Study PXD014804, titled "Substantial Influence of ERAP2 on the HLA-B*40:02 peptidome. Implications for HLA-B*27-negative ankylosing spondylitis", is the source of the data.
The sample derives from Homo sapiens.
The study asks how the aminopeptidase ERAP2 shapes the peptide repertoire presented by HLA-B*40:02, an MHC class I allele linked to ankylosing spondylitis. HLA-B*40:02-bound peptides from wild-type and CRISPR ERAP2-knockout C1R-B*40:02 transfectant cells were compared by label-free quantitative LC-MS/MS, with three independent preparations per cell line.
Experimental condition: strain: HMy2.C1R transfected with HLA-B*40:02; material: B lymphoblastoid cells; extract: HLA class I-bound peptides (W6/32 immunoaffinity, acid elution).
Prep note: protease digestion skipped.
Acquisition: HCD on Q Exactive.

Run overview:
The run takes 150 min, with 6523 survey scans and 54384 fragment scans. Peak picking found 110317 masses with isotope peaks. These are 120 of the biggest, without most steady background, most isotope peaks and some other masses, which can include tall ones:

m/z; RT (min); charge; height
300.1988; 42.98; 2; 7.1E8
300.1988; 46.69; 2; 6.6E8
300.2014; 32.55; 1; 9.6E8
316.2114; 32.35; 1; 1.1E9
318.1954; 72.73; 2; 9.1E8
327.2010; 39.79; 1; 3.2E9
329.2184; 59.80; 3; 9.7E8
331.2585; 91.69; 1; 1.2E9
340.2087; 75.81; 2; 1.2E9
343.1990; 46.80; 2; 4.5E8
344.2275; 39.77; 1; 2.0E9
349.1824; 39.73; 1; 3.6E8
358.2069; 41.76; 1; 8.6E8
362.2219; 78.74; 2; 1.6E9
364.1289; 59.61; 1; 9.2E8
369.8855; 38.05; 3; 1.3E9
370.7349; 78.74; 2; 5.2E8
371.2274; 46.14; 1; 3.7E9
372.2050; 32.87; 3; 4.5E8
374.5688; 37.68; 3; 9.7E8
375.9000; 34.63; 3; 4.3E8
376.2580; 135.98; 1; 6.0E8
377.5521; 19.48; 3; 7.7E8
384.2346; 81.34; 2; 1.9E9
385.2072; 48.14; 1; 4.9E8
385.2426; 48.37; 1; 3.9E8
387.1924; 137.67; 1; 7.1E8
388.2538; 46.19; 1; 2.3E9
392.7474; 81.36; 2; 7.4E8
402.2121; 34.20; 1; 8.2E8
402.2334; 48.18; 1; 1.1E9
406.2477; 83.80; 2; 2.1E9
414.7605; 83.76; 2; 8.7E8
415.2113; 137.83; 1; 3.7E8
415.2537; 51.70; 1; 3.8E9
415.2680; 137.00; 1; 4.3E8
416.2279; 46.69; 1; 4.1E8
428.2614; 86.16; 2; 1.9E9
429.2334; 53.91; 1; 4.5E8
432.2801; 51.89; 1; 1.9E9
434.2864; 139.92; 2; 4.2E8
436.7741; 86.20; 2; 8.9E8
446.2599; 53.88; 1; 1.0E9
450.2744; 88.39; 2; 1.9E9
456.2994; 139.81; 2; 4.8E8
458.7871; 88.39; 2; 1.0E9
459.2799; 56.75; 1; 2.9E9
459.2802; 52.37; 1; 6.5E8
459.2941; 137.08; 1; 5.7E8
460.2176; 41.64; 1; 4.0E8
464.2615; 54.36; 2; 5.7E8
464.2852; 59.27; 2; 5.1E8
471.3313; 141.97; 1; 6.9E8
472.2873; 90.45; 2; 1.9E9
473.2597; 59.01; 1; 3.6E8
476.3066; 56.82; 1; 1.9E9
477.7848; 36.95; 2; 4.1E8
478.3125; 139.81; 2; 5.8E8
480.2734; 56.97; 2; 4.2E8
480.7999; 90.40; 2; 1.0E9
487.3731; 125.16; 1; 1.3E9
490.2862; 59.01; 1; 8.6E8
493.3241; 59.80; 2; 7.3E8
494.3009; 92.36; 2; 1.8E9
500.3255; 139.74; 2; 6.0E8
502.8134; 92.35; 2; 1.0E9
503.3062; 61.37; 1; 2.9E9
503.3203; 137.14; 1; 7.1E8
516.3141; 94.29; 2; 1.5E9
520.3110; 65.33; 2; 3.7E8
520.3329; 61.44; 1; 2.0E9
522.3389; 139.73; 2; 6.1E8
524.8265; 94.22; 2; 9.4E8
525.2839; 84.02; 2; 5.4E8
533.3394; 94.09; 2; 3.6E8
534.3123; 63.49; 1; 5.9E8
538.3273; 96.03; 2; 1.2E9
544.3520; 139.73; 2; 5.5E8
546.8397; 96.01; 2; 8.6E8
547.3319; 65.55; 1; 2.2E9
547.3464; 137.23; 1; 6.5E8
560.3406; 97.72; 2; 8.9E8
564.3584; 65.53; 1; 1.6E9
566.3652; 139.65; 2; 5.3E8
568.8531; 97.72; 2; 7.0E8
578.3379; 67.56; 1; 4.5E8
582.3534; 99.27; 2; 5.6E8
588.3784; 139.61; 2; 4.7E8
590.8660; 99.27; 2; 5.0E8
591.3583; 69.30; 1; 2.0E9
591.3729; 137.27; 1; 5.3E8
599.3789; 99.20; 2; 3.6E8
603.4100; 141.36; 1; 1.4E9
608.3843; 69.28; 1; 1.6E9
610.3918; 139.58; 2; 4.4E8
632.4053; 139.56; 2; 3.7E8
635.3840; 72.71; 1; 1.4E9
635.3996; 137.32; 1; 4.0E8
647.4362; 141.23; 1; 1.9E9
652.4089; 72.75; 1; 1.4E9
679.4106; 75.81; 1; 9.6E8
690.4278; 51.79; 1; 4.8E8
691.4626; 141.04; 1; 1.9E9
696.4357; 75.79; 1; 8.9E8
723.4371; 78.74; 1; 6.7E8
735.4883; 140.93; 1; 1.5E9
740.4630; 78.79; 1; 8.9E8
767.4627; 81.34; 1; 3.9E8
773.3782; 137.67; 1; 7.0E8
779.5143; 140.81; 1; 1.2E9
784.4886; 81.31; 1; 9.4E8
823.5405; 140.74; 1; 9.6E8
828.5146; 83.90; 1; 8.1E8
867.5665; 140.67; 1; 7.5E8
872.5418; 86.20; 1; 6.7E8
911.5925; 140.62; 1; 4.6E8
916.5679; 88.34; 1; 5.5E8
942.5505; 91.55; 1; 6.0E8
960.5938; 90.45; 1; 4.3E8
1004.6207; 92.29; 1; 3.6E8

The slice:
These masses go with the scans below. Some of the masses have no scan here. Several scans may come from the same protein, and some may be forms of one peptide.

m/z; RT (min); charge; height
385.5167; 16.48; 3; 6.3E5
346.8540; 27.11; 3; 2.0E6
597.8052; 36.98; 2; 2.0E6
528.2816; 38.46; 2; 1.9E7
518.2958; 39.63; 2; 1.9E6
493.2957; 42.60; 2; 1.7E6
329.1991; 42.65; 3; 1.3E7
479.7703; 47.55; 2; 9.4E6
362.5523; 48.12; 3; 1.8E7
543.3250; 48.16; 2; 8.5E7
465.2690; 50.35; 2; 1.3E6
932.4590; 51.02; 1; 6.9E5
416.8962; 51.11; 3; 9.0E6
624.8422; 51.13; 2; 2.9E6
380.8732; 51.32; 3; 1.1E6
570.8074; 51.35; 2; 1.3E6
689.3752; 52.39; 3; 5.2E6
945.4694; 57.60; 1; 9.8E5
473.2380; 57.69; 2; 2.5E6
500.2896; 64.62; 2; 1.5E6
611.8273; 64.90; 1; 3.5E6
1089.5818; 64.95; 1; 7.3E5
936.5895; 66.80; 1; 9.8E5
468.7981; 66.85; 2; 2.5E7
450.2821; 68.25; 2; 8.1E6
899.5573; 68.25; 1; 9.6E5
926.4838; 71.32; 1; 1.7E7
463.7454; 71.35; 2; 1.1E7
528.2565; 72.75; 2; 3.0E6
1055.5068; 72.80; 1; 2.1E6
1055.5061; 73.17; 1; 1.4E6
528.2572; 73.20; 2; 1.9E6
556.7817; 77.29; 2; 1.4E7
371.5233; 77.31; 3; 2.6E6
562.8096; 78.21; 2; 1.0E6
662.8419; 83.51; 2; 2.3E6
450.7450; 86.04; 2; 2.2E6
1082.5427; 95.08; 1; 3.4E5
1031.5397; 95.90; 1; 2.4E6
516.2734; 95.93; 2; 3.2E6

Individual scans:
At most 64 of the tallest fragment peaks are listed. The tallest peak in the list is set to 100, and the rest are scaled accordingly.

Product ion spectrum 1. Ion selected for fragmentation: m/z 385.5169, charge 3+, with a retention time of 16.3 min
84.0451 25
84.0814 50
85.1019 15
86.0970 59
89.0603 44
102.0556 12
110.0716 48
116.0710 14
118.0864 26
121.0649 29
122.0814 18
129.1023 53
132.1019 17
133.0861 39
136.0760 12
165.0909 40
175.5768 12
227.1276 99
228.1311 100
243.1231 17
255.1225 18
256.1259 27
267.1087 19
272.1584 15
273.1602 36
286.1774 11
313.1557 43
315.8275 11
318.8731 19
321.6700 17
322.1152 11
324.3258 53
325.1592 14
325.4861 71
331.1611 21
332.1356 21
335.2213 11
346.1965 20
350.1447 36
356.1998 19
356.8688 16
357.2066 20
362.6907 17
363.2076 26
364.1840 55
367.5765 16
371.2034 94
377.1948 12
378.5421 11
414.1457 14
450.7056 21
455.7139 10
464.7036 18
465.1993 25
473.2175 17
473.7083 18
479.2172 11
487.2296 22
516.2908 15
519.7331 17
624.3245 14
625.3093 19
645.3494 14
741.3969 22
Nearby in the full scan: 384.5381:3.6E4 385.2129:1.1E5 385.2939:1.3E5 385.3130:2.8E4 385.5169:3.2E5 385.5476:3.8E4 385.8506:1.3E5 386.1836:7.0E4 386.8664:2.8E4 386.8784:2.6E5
Fragment ions: E-H2O immonium at 84.0451, E immonium at 102.0556, H immonium at 110.0716, y1+ at 118.0864, b3-CH4SO+ at 350.1447, y6-NH3++ at 362.6907, precursor-CH4SO+++ at 364.1840, y6++ at 371.2034, b3+ at 414.1457, y4+ at 516.2908, y6+ at 741.3969
Candidate peptides:
1. M[Oxidation]EHPQRQNV, fairly high

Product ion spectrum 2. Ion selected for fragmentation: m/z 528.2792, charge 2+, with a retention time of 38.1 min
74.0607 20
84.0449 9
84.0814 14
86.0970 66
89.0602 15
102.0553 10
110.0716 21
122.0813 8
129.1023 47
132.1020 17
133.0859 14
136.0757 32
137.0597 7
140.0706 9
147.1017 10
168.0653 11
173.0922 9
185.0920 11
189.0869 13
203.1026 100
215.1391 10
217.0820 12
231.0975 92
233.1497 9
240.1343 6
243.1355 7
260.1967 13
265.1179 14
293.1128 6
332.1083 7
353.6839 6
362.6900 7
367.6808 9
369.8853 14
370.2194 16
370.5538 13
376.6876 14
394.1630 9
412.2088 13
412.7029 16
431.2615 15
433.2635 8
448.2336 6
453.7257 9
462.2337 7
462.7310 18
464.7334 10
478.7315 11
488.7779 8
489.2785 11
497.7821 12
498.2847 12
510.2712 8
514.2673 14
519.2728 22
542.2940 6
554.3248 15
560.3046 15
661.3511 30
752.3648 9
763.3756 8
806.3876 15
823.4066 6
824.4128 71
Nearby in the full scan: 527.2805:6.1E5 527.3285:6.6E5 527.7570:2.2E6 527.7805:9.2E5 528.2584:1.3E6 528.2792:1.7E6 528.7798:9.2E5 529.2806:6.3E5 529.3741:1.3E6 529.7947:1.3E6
Fragment ions: T immonium at 74.0607, E-H2O immonium at 84.0449, L/I immonium at 86.0970, a1+ at 102.0553, H immonium at 110.0716, y1+ at 132.1020, y2-H2O+ at 215.1391, a2+ at 231.0975, y2+ at 233.1497, b6-H2O++ at 367.6808, b6++ at 376.6876, b7++ at 412.2088, b8-H2O++ at 453.7257, b8++ at 462.7310, precursor-H2O++ at 519.2728, y5+ at 554.3248, b6+ at 752.3648, b7+ at 823.4066
Candidate peptides:
1. EESRIHATL, medium
2. KFFSQNATI, very low
Likely co-fragmented peptide: TEYTEGNKL (2+), giving y2+ at 260.1967, b3+ at 394.1630, y4+ at 431.2615, y5+ at 560.3046, y6+ at 661.3511, y7+ at 824.4128

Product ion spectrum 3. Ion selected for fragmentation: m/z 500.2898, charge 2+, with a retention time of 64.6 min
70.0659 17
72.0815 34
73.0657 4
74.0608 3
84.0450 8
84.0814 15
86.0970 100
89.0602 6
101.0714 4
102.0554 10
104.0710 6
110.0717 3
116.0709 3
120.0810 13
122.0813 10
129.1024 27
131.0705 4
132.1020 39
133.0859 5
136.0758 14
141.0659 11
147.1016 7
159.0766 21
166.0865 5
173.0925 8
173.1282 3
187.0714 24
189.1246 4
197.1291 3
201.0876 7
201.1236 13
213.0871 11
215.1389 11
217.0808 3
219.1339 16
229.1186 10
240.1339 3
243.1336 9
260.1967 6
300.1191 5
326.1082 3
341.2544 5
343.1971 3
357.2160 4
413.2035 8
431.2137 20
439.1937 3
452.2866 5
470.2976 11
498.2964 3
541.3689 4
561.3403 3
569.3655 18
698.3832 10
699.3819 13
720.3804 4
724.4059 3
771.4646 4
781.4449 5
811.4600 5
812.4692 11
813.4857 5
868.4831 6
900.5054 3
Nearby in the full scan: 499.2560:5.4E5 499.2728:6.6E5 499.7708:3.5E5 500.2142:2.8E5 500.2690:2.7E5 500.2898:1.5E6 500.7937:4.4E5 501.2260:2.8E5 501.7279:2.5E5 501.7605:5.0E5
Fragment ions: P immonium at 70.0659, V immonium at 72.0815, E-H2O immonium at 84.0450, K-NH3 immonium at 84.0814, L/I immonium at 86.0970, E immonium at 102.0554, y1+ at 132.1020, VP internal at 197.1291, a2+ at 201.1236, PD internal at 213.0871, y2+ at 219.1339, b2+ at 229.1186, PDS internal at 300.1191, KLV internal at 341.2544, b3+ at 357.2160, y4-H2O+ at 413.2035, y4+ at 431.2137, b4-H2O+ at 452.2866, b4+ at 470.2976, a5+ at 541.3689, b5+ at 569.3655, y7+ at 771.4646, b7+ at 781.4449, b8+ at 868.4831, y8+ at 900.5054
Candidate peptides:
1. VEKLVPDSL, high

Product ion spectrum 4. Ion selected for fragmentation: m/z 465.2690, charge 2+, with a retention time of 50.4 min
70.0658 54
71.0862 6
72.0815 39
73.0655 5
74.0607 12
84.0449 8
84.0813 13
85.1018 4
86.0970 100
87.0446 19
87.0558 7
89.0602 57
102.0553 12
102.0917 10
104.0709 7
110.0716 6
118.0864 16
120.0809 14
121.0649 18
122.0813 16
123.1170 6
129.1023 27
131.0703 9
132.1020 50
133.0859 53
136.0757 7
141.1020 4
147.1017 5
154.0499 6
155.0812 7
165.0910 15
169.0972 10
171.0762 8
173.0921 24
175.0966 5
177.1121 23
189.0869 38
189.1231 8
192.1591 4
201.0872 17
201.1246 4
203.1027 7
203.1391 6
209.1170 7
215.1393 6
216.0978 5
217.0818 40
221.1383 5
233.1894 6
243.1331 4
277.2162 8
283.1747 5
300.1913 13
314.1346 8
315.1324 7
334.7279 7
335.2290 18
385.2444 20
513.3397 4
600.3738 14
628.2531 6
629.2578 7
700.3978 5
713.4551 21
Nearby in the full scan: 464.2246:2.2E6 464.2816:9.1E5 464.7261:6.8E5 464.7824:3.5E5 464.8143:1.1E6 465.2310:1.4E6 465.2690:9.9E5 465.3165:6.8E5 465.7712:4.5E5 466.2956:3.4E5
Fragment ions: P immonium at 70.0658, V immonium at 72.0815, E-H2O immonium at 84.0449, K-NH3 immonium at 84.0813, L/I immonium at 86.0970, E immonium at 102.0553, y1+ at 132.1020, a2+ at 189.0869, b2+ at 217.0818, KPG internal at 283.1747, y4+ at 385.2444, y5+ at 513.3397, y6+ at 600.3738, y7+ at 713.4551
Candidate peptides:
1. SELSKPGVL, fairly high

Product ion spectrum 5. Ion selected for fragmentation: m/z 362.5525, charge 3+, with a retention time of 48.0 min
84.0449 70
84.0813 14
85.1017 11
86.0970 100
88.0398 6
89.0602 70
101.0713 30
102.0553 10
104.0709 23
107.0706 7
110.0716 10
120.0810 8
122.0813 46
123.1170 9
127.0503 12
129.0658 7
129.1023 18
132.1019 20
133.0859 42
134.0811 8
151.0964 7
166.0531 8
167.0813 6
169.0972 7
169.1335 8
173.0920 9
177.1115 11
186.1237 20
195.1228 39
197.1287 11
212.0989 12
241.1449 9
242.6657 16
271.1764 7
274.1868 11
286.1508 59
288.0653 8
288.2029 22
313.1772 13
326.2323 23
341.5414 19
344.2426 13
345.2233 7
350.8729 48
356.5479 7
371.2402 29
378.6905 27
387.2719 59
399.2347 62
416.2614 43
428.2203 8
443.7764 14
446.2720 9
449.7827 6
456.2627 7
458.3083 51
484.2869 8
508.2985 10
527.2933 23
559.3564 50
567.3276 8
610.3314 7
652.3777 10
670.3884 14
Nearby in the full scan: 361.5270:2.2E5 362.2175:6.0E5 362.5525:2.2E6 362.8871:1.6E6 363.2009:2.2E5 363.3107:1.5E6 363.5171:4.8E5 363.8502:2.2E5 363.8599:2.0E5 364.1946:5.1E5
Fragment ions: E-H2O immonium at 84.0449, L/I immonium at 86.0970, Q immonium at 101.0713, E immonium at 102.0553, y1+ at 132.1019, y2-NH3+ at 271.1764, b2+ at 286.1508, y2+ at 288.2029, precursor-H2O+++ at 356.5479, a3+ at 371.2402, y3+ at 387.2719, b3+ at 399.2347, y4+ at 458.3083, b4+ at 527.2933, y5+ at 559.3564, b5-H2O+ at 610.3314, y6-NH3+ at 670.3884
Candidate peptides:
1. REIQTAVRL, high

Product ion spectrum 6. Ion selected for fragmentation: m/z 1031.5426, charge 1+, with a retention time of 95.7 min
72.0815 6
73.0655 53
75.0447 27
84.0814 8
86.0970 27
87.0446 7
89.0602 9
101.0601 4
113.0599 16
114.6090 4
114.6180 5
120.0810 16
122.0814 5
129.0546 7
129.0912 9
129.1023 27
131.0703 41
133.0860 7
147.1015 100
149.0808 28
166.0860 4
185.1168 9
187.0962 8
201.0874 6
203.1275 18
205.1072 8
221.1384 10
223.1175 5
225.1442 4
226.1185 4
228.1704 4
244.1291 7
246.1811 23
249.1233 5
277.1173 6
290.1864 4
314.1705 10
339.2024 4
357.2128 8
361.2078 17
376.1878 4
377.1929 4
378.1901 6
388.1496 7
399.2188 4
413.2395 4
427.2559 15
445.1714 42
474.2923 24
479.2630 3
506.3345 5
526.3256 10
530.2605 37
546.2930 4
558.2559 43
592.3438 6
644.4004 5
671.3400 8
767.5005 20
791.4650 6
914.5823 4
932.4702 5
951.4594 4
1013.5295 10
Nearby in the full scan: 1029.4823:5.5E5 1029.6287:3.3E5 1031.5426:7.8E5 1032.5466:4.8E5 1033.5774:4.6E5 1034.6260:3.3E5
Fragment ions: V immonium at 72.0815, K-NH3 immonium at 84.0814, L/I immonium at 86.0970, F immonium at 120.0810, y2-H2O+ at 228.1704, y2+ at 246.1811, LDK internal at 357.2128, y3+ at 361.2078, b3+ at 388.1496, b4+ at 445.1714, y4+ at 474.2923, a5+ at 530.2605, b5+ at 558.2559, y6+ at 644.4004, b6+ at 671.3400, y7+ at 791.4650, precursor-H2O+ at 1013.5295
Candidate peptides:
1. [Gln->pyro-Glu]-QEFGILDKV, high

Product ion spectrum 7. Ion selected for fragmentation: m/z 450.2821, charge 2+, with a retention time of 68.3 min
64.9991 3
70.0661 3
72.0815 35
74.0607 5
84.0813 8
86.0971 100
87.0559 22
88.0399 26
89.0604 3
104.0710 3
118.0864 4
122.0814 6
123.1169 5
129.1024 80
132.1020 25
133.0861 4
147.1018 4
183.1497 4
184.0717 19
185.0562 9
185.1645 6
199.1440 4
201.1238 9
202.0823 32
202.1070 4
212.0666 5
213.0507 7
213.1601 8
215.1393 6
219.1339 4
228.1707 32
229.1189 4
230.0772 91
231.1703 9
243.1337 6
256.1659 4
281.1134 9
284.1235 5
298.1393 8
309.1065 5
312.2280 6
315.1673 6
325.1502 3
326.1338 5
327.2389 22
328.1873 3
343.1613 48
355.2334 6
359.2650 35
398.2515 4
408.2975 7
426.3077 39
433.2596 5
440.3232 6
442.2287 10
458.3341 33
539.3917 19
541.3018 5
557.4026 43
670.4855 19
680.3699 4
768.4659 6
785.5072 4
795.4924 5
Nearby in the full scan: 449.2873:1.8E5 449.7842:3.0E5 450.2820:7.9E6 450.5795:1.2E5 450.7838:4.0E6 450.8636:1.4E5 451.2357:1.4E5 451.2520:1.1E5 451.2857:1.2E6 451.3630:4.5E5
Fragment ions: V immonium at 72.0815, K-NH3 immonium at 84.0813, L/I immonium at 86.0971, a1+ at 87.0559, D immonium at 88.0399, y1+ at 132.1020, VV internal at 199.1440, DI-CO internal at 201.1238, a2+ at 202.0823, b2-H2O+ at 212.0666, b2-NH3+ at 213.0507, y2-H2O+ at 213.1601, VK internal at 228.1707, DI internal at 229.1189, b2+ at 230.0772, y2+ at 231.1703, IVV internal at 312.2280, a3+ at 315.1673, b3-H2O+ at 325.1502, b3-NH3+ at 326.1338, VVK internal at 327.2389, DIV internal at 328.1873, b3+ at 343.1613, y3+ at 359.2650, VVKV internal at 426.3077, y4-H2O+ at 440.3232, b4+ at 442.2287, y4+ at 458.3341, b5+ at 541.3018, y5+ at 557.4026, y6+ at 670.4855, b7+ at 768.4659, y7+ at 785.5072
Candidate peptides:
1. NDIVVKVL, high

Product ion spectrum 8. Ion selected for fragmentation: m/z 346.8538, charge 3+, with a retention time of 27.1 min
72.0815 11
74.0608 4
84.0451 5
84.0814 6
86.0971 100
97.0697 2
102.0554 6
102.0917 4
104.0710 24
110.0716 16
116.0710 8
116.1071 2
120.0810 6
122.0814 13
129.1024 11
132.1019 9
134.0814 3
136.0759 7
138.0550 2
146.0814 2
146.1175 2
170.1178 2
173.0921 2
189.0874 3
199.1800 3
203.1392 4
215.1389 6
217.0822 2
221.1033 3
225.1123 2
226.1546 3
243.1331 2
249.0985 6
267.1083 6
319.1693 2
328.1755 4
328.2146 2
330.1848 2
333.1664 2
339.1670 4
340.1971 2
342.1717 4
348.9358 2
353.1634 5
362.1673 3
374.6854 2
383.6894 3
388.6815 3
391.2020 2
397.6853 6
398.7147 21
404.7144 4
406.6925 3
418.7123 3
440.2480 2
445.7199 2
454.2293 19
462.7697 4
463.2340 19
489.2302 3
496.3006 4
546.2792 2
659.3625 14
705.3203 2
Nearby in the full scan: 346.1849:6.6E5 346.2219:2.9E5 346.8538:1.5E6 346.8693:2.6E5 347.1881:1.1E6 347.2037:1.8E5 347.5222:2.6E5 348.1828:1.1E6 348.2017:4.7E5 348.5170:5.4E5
Fragment ions: E-H2O immonium at 84.0451, L/I immonium at 86.0971, E immonium at 102.0554, H immonium at 110.0716, y1+ at 132.1019, Y immonium at 136.0759, y2+ at 203.1392, a2+ at 215.1389, b2+ at 243.1331, EH-H2O internal at 249.0985, EH internal at 267.1083, y5++ at 330.1848, y3+ at 340.1971, y6++ at 398.7147, b6++ at 418.7123, b7-NH3++ at 445.7199, b7++ at 454.2293, y7++ at 463.2340, y4+ at 496.3006, y5+ at 659.3625
Candidate peptides:
1. IEHYRHAL, high

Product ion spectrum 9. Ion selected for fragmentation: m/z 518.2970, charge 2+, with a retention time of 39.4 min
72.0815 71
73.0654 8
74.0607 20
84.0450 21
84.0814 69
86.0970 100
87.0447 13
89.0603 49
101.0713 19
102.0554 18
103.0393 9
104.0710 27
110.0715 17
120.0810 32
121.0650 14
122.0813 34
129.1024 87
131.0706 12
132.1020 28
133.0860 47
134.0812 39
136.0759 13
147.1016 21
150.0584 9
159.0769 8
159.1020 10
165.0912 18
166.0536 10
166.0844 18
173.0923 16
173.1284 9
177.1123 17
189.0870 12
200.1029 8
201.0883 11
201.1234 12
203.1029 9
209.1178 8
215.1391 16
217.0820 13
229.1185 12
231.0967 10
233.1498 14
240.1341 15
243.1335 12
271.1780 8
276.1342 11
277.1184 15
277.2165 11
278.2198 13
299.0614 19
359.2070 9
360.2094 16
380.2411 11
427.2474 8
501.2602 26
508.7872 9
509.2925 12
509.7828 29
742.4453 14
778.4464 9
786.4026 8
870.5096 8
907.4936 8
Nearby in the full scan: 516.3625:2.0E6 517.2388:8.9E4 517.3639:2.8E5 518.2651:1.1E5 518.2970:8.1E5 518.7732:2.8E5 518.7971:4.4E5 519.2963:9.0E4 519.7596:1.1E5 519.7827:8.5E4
Fragment ions: T immonium at 74.0607, E-H2O immonium at 84.0450, K-NH3 immonium at 84.0814, L/I immonium at 86.0970, Q immonium at 101.0713, E immonium at 102.0554, F immonium at 120.0810, y1+ at 166.0844, b2-H2O+ at 240.1341, y2-H2O+ at 276.1342, y2-NH3+ at 277.1184, b8-NH3++ at 427.2474, precursor-H2O++ at 509.2925, precursor-NH3++ at 509.7828, b7+ at 742.4453, y7+ at 778.4464, b8+ at 870.5096, y8+ at 907.4936
Candidate peptides:
1. KEKLATAQF, high

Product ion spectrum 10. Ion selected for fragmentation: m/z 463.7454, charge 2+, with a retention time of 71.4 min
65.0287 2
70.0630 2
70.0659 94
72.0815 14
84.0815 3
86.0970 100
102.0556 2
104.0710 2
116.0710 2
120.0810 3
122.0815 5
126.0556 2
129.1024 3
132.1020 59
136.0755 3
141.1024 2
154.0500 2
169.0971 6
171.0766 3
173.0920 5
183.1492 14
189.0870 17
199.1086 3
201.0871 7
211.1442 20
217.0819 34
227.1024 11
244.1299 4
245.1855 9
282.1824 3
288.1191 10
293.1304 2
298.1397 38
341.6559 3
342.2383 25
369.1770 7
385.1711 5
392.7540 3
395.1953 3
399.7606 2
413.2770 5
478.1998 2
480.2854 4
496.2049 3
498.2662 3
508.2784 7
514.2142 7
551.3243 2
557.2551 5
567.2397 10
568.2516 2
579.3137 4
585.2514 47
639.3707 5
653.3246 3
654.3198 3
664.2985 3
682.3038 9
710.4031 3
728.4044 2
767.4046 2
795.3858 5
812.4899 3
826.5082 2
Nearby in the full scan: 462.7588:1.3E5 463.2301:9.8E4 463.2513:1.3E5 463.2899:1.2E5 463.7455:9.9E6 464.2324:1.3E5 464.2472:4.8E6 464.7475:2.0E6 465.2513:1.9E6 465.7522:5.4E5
Fragment ions: P immonium at 70.0659, L/I immonium at 86.0970, E immonium at 102.0556, y1+ at 132.1020, AP-CO internal at 141.1024, AP internal at 169.0971, EA-CO internal at 173.0920, PL-CO internal at 183.1492, a2+ at 189.0870, PE-CO internal at 199.1086, EA internal at 201.0871, PL internal at 211.1442, b2+ at 217.0819, PE internal at 227.1024, y2+ at 245.1855, APL internal at 282.1824, b3+ at 288.1191, EAP internal at 298.1397, y3+ at 342.2383, APEA internal at 369.1770, b4+ at 385.1711, PEAP internal at 395.1953, y4+ at 413.2770, b5-H2O+ at 496.2049, PEAPL internal at 508.2784, b5+ at 514.2142, a6+ at 557.2551, b6-H2O+ at 567.2397, b6+ at 585.2514, y6+ at 639.3707, b7-H2O+ at 664.2985, b7+ at 682.3038, y7+ at 710.4031, b8+ at 795.3858
Candidate peptides:
1. SEAPEAPLL, high

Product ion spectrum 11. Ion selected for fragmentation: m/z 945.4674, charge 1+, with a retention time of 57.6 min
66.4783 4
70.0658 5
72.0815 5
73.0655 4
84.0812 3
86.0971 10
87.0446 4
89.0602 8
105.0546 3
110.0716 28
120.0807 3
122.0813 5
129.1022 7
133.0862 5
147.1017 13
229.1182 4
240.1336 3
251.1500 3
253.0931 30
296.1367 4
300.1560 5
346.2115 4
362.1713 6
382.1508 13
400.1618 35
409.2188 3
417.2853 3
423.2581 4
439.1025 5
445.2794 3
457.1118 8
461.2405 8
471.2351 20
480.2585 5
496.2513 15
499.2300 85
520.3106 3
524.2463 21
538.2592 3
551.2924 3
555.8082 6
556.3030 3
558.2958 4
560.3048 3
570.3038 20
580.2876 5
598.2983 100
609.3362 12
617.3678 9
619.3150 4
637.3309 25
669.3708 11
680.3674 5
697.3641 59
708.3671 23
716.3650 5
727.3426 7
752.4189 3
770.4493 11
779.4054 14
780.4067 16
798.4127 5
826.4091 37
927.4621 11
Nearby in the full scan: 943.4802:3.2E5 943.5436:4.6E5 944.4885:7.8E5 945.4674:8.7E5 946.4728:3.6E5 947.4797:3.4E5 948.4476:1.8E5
Fragment ions: V immonium at 72.0815, H immonium at 110.0716, F immonium at 120.0807, VE internal at 229.1182, b2+ at 253.0931, FVV internal at 346.2115, DFV internal at 362.1713, b3+ at 400.1618, FVVV internal at 445.2794, DFVV internal at 461.2405, a4+ at 471.2351, b4+ at 499.2300, a5+ at 570.3038, b5-H2O+ at 580.2876, b5+ at 598.2983, a6+ at 669.3708, b6+ at 697.3641, a7+ at 798.4127, b7+ at 826.4091, precursor-H2O+ at 927.4621
Candidate peptides:
1. HDFVVVET, fairly high

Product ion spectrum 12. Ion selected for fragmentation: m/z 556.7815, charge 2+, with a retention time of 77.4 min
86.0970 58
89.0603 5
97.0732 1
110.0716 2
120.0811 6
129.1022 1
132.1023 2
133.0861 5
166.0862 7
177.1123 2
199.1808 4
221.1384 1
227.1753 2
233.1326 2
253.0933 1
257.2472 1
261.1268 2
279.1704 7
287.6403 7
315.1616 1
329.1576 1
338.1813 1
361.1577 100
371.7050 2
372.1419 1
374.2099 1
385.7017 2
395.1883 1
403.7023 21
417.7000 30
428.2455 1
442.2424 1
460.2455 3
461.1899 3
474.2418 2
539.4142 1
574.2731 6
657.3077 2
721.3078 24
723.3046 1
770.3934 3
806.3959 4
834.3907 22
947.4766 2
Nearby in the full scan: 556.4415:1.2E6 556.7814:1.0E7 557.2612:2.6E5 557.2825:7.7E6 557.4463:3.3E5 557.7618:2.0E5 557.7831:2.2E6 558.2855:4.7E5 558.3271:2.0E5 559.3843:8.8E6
Fragment ions: L/I immonium at 86.0970, H immonium at 110.0716, F immonium at 120.0811, y1+ at 166.0862, II-CO internal at 199.1808, II internal at 227.1753, LM[Oxidation]-CO internal at 233.1326, b2+ at 253.0933, LM[Oxidation] internal at 261.1268, y2+ at 279.1704, b5++ at 287.6403, b6++ at 361.1577, b3-H2O+ at 372.1419, LM[Oxidation]I internal at 374.2099, b7++ at 417.7000, b4+ at 461.1899, b8++ at 474.2418, b5+ at 574.2731, b6-CH4SO+ at 657.3077, b6+ at 721.3078, b7-CH4SO+ at 770.3934, a7+ at 806.3959, b7+ at 834.3907, b8+ at 947.4766
Candidate peptides:
1. HDHALM[Oxidation]IIF, high

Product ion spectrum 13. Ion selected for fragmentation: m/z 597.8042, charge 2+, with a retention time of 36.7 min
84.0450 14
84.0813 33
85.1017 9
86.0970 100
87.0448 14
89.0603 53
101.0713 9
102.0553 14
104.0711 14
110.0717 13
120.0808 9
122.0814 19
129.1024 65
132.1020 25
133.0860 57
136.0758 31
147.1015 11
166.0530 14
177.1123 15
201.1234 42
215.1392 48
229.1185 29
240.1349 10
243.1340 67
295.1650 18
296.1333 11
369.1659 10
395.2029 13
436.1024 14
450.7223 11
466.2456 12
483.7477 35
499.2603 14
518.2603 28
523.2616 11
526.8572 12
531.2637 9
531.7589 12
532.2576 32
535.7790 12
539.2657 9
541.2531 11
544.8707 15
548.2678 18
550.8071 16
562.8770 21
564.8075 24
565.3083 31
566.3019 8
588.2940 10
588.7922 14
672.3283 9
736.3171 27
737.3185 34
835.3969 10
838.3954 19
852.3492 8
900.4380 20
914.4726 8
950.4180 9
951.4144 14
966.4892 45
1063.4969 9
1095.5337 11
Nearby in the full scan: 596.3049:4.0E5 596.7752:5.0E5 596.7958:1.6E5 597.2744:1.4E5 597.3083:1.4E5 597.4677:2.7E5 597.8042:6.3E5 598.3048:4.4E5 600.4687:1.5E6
Fragment ions: E-H2O immonium at 84.0450, K-NH3 immonium at 84.0813, L/I immonium at 86.0970, E immonium at 102.0553, y1+ at 132.1020, Y immonium at 136.0758, a2+ at 201.1234, b2+ at 229.1185, y2+ at 295.1650, b7++ at 450.7223, y7++ at 483.7477, b8++ at 532.2576, y8-H2O++ at 539.2657, y8++ at 548.2678, precursor-H2O++ at 588.7922, y6+ at 838.3954, b7+ at 900.4380, y7+ at 966.4892, b8+ at 1063.4969, y8+ at 1095.5337
Candidate peptides:
1. VEKEREEYL, high

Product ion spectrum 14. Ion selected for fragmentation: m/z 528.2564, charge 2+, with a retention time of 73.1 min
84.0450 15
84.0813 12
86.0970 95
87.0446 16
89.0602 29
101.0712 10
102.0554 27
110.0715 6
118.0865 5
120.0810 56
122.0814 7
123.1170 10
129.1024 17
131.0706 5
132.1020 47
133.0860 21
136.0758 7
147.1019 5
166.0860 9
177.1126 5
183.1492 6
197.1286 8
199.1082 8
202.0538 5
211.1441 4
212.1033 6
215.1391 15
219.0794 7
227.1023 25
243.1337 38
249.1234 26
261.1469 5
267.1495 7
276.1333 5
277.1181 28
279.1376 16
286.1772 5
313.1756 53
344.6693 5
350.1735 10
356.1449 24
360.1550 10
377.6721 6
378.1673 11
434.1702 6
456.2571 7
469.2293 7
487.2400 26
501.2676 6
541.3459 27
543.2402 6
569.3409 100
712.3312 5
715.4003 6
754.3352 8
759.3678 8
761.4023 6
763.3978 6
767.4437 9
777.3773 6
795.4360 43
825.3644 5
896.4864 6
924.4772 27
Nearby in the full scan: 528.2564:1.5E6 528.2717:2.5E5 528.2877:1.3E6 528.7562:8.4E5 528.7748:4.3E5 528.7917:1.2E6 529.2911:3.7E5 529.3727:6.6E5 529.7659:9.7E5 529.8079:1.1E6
Fragment ions: E-H2O immonium at 84.0450, L/I immonium at 86.0970, Q immonium at 101.0712, E immonium at 102.0554, F immonium at 120.0810, y1+ at 132.1020, y2-CH4SO+ at 215.1391, a2+ at 249.1234, b2+ at 277.1181, y2+ at 279.1376, y3-CH4SO+ at 286.1772, y3+ at 350.1735, b3-H2O+ at 360.1550, b3+ at 378.1673, SQAM[Oxidation] internal at 434.1702, y5-CH4SO+ at 501.2676, y7-CH4SO+ at 715.4003, b7-H2O+ at 759.3678, b7+ at 777.3773
Candidate peptides:
1. FETISQAM[Oxidation]L, high

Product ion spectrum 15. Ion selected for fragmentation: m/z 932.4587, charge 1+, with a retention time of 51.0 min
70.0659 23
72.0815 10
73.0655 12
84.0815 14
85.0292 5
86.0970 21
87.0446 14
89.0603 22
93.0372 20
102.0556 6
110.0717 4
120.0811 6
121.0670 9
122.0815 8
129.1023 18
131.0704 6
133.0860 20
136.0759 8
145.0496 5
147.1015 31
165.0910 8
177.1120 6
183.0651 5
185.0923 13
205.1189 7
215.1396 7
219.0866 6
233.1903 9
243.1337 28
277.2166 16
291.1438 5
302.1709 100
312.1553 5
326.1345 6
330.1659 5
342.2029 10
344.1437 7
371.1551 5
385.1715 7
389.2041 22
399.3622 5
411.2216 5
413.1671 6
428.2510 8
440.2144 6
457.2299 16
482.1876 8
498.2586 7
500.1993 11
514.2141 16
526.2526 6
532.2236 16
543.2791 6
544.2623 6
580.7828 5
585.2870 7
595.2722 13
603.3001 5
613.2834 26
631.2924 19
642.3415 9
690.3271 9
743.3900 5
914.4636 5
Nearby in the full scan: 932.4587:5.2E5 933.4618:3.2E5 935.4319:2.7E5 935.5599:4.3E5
Fragment ions: P immonium at 70.0659, V immonium at 72.0815, L/I immonium at 86.0970, E immonium at 102.0556, SP internal at 185.0923, y2+ at 205.1189, a2+ at 215.1396, b2+ at 243.1337, y3+ at 302.1709, EVD-H2O internal at 326.1345, b3+ at 342.2029, EVD internal at 344.1437, y4+ at 389.2041, b4+ at 457.2299, b5-H2O+ at 526.2526, b5+ at 544.2623, a6+ at 603.3001, b6-H2O+ at 613.2834, b6+ at 631.2924, y7+ at 690.3271
Candidate peptides:
1. IEVDSSPSV, high

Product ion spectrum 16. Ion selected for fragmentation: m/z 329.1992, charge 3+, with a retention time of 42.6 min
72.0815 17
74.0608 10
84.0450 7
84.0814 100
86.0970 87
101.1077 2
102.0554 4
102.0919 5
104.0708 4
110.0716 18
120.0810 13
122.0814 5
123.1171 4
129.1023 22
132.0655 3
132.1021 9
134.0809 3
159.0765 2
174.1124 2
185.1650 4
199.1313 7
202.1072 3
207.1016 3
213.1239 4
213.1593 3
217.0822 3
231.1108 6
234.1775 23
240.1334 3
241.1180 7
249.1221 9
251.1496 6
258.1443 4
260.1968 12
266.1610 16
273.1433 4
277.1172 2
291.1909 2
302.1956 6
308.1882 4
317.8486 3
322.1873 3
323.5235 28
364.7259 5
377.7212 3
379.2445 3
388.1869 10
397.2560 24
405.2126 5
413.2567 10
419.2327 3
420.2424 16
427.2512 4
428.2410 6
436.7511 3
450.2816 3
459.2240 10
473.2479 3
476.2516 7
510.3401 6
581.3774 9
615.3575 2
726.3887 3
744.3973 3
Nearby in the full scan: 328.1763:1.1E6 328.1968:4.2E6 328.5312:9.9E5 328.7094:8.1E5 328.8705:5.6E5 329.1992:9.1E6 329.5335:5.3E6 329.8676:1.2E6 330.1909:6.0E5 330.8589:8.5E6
Fragment ions: E-H2O immonium at 84.0450, K-NH3 immonium at 84.0814, L/I immonium at 86.0970, a1+ at 101.1077, E immonium at 102.0554, H immonium at 110.0716, F immonium at 120.0810, y1+ at 132.1021, y3++ at 199.1313, b2-H2O+ at 240.1334, b2-NH3+ at 241.1180, EF-CO internal at 249.1221, LH internal at 251.1496, b2+ at 258.1443, y2+ at 260.1968, HK internal at 266.1610, EF internal at 277.1172, y5++ at 291.1909, ALH internal at 322.1873, precursor-NH3+++ at 323.5235, y6++ at 364.7259, y3-H2O+ at 379.2445, b3-NH3+ at 388.1869, y3+ at 397.2560, b3+ at 405.2126, b7-NH3++ at 419.2327, y7-H2O++ at 420.2424, ALHK internal at 450.2816, b4-NH3+ at 459.2240, b4+ at 476.2516, y4+ at 510.3401, y5+ at 581.3774, b6+ at 726.3887
Candidate peptides:
1. KEFALHKL, high

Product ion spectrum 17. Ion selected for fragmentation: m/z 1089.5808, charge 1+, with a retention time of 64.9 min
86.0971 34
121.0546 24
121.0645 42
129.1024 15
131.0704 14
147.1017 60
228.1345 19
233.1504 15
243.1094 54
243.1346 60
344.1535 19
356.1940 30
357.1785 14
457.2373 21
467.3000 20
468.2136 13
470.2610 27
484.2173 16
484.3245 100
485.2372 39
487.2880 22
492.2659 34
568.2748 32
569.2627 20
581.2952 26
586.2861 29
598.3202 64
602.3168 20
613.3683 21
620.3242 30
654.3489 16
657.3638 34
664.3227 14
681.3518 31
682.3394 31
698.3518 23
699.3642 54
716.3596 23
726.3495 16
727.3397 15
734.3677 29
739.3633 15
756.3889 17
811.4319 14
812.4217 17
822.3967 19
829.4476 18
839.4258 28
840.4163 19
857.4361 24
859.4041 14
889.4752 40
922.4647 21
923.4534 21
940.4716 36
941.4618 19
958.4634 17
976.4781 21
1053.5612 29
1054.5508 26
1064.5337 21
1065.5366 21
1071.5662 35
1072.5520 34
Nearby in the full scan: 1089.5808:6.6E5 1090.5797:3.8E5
Fragment ions: L/I immonium at 86.0971, IN internal at 228.1345, y2+ at 233.1504, NQ internal at 243.1094, b2+ at 243.1346, NQT internal at 344.1535, INQ internal at 356.1940, EIN internal at 357.1785, INQT internal at 457.2373, b4+ at 470.2610, EINQ internal at 485.2372, y5+ at 492.2659, b5-NH3+ at 581.2952, b5+ at 598.3202, y6-H2O+ at 602.3168, y6+ at 620.3242, b6-H2O+ at 681.3518, b6-NH3+ at 682.3394, b6+ at 699.3642, y7-H2O+ at 716.3596, y7+ at 734.3677, b7-NH3+ at 739.3633, b7+ at 756.3889, y8-H2O+ at 829.4476, b8-H2O+ at 839.4258, b8-NH3+ at 840.4163, b8+ at 857.4361, b9-H2O+ at 940.4716, b9-NH3+ at 941.4618, precursor-H2O+ at 1071.5662, precursor-NH3+ at 1072.5520
Candidate peptides:
1. IEINQTGTTL, high

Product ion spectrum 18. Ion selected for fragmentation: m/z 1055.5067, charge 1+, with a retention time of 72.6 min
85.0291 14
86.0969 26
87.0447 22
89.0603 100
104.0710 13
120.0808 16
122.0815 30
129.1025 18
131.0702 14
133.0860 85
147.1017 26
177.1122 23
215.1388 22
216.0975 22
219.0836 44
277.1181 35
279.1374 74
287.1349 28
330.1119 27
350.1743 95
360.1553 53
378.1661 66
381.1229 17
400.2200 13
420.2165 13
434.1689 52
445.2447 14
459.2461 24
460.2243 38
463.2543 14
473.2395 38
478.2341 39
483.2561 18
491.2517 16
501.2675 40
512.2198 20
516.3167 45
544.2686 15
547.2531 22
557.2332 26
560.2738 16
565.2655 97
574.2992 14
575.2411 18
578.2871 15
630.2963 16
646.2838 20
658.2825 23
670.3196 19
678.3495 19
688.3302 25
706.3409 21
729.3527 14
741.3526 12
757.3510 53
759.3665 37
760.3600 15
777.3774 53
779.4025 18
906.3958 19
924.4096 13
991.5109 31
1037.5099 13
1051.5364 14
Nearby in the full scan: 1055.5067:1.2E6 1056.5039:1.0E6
Same neutral mass as scan 14, in a different charge state and at about the same time. Shared peaks include that scan's b2+, b3+, b7+, y2+ and y3+.
Fragment ions: L/I immonium at 86.0969, F immonium at 120.0808, y2-CH4SO+ at 215.1388, SQ internal at 216.0975, b2+ at 277.1181, y2+ at 279.1374, SQA internal at 287.1349, y3+ at 350.1743, b3+ at 378.1661, ISQA internal at 400.2200, SQAM[Oxidation] internal at 434.1689, y4-H2O+ at 460.2243, a4+ at 463.2543, b4-H2O+ at 473.2395, y4+ at 478.2341, b4+ at 491.2517, y5-CH4SO+ at 501.2675, y5-H2O+ at 547.2531, b5-H2O+ at 560.2738, y5+ at 565.2655, b5+ at 578.2871, y6+ at 678.3495, b6-H2O+ at 688.3302, b6+ at 706.3409, b7-H2O+ at 759.3665, b7+ at 777.3774, y7+ at 779.4025, b8-H2O+ at 906.3958, b8+ at 924.4096, precursor-CH4SO+ at 991.5109
Candidate peptides:
1. FETISQAM[Oxidation]L, high

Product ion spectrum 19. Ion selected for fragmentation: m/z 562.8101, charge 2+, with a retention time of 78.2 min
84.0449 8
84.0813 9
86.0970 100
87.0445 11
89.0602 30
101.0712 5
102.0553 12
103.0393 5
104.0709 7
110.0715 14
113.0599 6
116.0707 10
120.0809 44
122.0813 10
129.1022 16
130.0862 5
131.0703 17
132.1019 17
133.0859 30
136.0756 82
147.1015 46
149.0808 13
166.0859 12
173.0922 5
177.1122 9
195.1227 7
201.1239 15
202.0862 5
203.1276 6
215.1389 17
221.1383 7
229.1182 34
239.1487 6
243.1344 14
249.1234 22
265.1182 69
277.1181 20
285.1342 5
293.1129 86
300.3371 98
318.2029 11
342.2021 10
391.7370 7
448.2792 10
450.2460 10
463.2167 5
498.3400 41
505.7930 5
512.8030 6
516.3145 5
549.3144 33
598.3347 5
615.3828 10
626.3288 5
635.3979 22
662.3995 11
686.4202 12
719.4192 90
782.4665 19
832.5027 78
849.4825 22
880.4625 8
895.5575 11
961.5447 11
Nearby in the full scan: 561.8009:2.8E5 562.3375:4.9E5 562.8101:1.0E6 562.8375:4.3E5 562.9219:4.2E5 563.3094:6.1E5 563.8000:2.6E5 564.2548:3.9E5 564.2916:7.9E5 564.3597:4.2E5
Fragment ions: E-H2O immonium at 84.0449, L/I immonium at 86.0970, Q immonium at 101.0712, E immonium at 102.0553, F immonium at 120.0809, Y immonium at 136.0756, y1+ at 166.0859, EI-CO internal at 215.1389, EI internal at 243.1344, a2+ at 265.1182, y2-NH3+ at 277.1181, b2+ at 293.1129, y3+ at 450.2460, b4+ at 463.2167, y4+ at 549.3144, y5+ at 662.3995, y6+ at 719.4192, y7+ at 832.5027, y8+ at 961.5447
Candidate peptides:
1. YEIGIVRQF, high
Likely co-fragmented peptide: VEIFHPLRL (2+), giving y1+ at 132.1019, b2+ at 229.1182, b3+ at 342.2021, y4+ at 498.3400, b5+ at 626.3288, y5+ at 635.3979, y6+ at 782.4665

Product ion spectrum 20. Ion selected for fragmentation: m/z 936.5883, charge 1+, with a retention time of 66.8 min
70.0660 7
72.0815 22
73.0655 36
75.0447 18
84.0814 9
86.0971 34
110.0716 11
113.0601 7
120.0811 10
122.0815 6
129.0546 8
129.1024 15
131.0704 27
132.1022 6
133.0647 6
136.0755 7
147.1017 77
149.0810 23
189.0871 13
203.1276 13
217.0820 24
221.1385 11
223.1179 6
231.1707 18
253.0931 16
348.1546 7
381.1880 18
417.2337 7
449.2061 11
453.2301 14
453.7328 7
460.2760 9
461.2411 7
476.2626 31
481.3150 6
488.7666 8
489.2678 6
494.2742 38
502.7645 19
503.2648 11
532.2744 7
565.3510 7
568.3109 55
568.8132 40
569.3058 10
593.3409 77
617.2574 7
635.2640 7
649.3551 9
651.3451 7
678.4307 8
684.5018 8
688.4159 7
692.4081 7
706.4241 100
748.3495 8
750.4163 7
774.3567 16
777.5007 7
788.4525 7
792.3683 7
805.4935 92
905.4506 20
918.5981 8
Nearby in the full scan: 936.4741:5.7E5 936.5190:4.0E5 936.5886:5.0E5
Fragment ions: V immonium at 72.0815, K-NH3 immonium at 84.0814, L/I immonium at 86.0971, H immonium at 110.0716, y1+ at 132.1022, y2+ at 231.1707, b2+ at 253.0931, b3+ at 381.1880, b4-H2O+ at 476.2626, b4+ at 494.2742, b5+ at 593.3409, a6+ at 678.4307, y6+ at 684.5018, b6-H2O+ at 688.4159, b6+ at 706.4241, a7+ at 777.5007, b7+ at 805.4935
Candidate peptides:
1. HDKIVIVL, high

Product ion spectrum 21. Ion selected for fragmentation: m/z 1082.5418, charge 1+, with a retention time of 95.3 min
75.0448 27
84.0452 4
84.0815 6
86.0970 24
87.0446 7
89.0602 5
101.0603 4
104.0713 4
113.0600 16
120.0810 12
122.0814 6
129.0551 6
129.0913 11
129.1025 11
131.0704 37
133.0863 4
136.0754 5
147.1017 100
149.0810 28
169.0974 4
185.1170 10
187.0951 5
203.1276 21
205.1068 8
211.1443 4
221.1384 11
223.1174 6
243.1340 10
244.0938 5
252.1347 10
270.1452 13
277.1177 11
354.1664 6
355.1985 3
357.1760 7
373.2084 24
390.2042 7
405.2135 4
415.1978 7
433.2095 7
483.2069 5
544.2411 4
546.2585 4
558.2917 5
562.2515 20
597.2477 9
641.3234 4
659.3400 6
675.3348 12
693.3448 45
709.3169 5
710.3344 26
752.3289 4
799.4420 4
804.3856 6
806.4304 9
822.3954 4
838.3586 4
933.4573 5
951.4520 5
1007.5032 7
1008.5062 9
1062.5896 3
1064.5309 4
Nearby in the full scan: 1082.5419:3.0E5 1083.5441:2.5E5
Fragment ions: E-H2O immonium at 84.0452, L/I immonium at 86.0970, F immonium at 120.0810, Y immonium at 136.0754, y2-H2O+ at 243.1340, PAT-H2O internal at 252.1347, PAT internal at 270.1452, b2+ at 277.1177, b3+ at 390.2042, PATY internal at 433.2095, b5+ at 558.2917, PATYE internal at 562.2515, b6-H2O+ at 641.3234, b6+ at 659.3400, y6-H2O+ at 675.3348, y6+ at 693.3448, b7-H2O+ at 804.3856, y7+ at 806.4304, b7+ at 822.3954, b8+ at 951.4520, precursor-H2O+ at 1064.5309
Candidate peptides:
1. FELPATYEI, high

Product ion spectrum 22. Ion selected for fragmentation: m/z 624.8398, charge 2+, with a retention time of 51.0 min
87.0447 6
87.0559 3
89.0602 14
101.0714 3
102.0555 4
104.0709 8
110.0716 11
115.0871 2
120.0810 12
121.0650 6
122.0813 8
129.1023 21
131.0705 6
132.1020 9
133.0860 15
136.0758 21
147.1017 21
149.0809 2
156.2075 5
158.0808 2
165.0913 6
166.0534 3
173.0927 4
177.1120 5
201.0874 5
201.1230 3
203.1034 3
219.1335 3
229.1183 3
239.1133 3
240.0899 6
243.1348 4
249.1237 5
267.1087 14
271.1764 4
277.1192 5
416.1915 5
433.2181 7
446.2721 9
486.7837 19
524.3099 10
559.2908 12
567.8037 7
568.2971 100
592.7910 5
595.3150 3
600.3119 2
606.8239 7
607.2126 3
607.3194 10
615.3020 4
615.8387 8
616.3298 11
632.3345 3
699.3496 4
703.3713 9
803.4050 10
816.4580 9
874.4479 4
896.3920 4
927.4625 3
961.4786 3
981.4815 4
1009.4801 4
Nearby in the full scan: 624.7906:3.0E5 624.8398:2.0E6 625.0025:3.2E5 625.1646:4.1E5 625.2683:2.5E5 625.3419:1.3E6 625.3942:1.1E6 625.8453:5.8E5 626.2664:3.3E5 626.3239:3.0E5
Fragment ions: E immonium at 102.0555, F immonium at 120.0810, y1+ at 132.1020, a2+ at 249.1237, y2-NH3+ at 271.1764, b2+ at 277.1192, b3-NH3+ at 416.1915, b3+ at 433.2181, y4+ at 446.2721, y9++ at 486.7837, b10++ at 559.2908, b5-NH3+ at 600.3119, y6-NH3+ at 615.3020, precursor-H2O++ at 615.8387, precursor-NH3++ at 616.3298, y6+ at 632.3345, y7+ at 703.3713, b7+ at 803.4050, y8+ at 816.4580, b8+ at 874.4479, b9+ at 961.4786
Candidate peptides:
1. FERIAGEASRL, high

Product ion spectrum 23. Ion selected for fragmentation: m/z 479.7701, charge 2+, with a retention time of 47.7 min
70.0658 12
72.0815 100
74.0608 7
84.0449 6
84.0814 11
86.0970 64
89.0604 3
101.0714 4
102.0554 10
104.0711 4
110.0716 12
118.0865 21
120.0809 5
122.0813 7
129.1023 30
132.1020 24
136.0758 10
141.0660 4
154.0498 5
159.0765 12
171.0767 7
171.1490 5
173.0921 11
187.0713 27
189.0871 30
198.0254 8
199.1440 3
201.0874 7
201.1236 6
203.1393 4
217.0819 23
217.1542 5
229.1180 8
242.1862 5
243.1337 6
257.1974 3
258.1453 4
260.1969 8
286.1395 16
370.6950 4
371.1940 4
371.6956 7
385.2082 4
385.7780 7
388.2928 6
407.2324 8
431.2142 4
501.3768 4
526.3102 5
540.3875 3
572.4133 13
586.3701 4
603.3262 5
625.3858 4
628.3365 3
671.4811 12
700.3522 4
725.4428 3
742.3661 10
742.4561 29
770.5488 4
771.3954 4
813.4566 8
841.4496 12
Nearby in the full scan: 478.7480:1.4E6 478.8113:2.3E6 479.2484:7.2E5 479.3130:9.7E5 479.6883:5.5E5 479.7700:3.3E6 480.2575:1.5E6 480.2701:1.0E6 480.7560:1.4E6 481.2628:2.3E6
Fragment ions: V immonium at 72.0815, E-H2O immonium at 84.0449, E immonium at 102.0554, y1+ at 118.0865, a2+ at 189.0871, y2-H2O+ at 199.1440, b2+ at 217.0819, y2+ at 217.1542, b7++ at 371.6956, y5+ at 586.3701, b6+ at 628.3365, y7+ at 742.4561, a8+ at 813.4566, b8+ at 841.4496
Candidate peptides:
1. SEGVRVNVV, high
Likely co-fragmented peptide: GEVVALKKI (2+), giving y1+ at 132.1020, b2+ at 187.0713, y2+ at 260.1969, b3+ at 286.1395, b4+ at 385.2082, y3+ at 388.2928, y4+ at 501.3768, y5+ at 572.4133, y6+ at 671.4811, y7+ at 770.5488

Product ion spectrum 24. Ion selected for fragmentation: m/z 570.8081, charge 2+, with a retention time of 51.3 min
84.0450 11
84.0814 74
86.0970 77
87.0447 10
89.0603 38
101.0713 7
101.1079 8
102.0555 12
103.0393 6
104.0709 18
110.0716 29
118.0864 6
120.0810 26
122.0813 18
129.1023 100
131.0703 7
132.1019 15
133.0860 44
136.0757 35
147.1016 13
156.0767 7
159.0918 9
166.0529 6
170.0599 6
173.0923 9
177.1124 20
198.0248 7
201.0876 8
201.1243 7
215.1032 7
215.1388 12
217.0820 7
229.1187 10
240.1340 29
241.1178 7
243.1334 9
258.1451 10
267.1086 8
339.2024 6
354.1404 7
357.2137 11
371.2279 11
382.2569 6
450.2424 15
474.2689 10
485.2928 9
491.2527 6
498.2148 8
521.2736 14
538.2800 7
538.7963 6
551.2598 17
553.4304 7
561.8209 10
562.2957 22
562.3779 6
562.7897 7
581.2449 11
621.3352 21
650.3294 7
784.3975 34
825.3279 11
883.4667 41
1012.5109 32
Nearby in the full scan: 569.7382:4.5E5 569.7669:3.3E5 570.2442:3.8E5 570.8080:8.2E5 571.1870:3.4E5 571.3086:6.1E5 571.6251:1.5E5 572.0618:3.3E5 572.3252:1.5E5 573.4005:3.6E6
Fragment ions: E-H2O immonium at 84.0450, K-NH3 immonium at 84.0814, a1+ at 101.1079, E immonium at 102.0555, y1+ at 118.0864, F immonium at 120.0810, Y immonium at 136.0757, b2-H2O+ at 240.1340, b2-NH3+ at 241.1178, b2+ at 258.1451, b3-H2O+ at 339.2024, b3+ at 357.2137, y4+ at 474.2689, precursor-NH3++ at 562.2957, y5+ at 621.3352, y6+ at 784.3975, y7+ at 883.4667, y8+ at 1012.5109
Candidate peptides:
1. KEVYFAERV, high

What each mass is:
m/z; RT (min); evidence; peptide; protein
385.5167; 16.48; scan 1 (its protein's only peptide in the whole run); M[Oxidation]EHPQRQNV; ZYX (rests on one peptide)
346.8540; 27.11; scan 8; IEHYRHAL; OGT
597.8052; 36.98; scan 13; VEKEREEYL; IFT81
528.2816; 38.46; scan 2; EESRIHATL (uncertain); CCDC93, if the peptide is right
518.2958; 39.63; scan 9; KEKLATAQF; NUF2
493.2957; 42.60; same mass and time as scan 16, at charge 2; KEFALHKL; PSMD1
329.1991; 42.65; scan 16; KEFALHKL; PSMD1
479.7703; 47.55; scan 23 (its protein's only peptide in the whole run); SEGVRVNVV; TAF6 (rests on one peptide)
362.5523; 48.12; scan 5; REIQTAVRL; H2BC11 (or a close relative)
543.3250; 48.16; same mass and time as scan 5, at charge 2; REIQTAVRL; H2BC11 (or a close relative)
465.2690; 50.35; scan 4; SELSKPGVL; MAVS
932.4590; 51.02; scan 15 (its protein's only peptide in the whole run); IEVDSSPSV; RAP2A (or a close relative) (rests on one peptide)
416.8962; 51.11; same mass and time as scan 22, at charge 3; FERIAGEASRL; H2BC11 (or a close relative)
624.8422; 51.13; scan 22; FERIAGEASRL; H2BC11 (or a close relative)
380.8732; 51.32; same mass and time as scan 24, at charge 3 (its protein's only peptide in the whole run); KEVYFAERV; CRIP1 (rests on one peptide)
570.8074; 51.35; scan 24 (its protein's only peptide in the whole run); KEVYFAERV; CRIP1 (rests on one peptide)
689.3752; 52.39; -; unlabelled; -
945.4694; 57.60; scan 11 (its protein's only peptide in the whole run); HDFVVVET; SF3A1 (rests on one peptide)
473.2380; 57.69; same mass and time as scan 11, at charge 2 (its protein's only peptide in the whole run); HDFVVVET; SF3A1 (rests on one peptide)
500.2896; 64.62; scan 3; VEKLVPDSL; CDR2
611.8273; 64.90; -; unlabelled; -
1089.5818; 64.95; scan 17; IEINQTGTTL; RCL1
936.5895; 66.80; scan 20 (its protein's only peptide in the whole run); HDKIVIVL; WDR45 (rests on one peptide)
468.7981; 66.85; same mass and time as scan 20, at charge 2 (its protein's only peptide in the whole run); HDKIVIVL; WDR45 (rests on one peptide)
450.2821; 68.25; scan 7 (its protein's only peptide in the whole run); NDIVVKVL; ILK (rests on one peptide)
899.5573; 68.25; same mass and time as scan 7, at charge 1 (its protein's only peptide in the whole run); NDIVVKVL; ILK (rests on one peptide)
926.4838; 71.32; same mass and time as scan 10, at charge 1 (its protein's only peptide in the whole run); SEAPEAPLL; ZNF296 (rests on one peptide)
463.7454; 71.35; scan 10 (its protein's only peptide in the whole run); SEAPEAPLL; ZNF296 (rests on one peptide)
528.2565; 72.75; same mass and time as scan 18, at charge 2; FETISQAM[Oxidation]L; PSMB3
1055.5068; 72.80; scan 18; FETISQAM[Oxidation]L; PSMB3
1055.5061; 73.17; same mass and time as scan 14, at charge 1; FETISQAM[Oxidation]L; PSMB3
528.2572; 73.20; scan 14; FETISQAM[Oxidation]L; PSMB3
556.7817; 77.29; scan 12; HDHALM[Oxidation]IIF; MT-CO2
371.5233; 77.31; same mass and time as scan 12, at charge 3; HDHALM[Oxidation]IIF; MT-CO2
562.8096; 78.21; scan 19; YEIGIVRQF; ATP13A3
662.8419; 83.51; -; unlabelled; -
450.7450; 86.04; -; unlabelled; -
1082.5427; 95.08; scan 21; FELPATYEI; ATP13A3
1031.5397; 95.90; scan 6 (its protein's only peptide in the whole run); [Gln->pyro-Glu]-QEFGILDKV; CLPP (rests on one peptide)
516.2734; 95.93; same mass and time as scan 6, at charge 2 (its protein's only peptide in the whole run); [Gln->pyro-Glu]-QEFGILDKV; CLPP (rests on one peptide)

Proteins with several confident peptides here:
- Scans 5 and 22: 2 peptides of Histone H2B type 1-J (H2BC11, P06899). These scans cover residues 71-81 and 93-101 of its 126 residues. Each could also come from a close relative.
- Scans 19 and 21: 2 peptides of Polyamine-transporting ATPase 13A3 (ATP13A3, Q9H7F0). These scans cover residues 612-626 of its 1226 residues.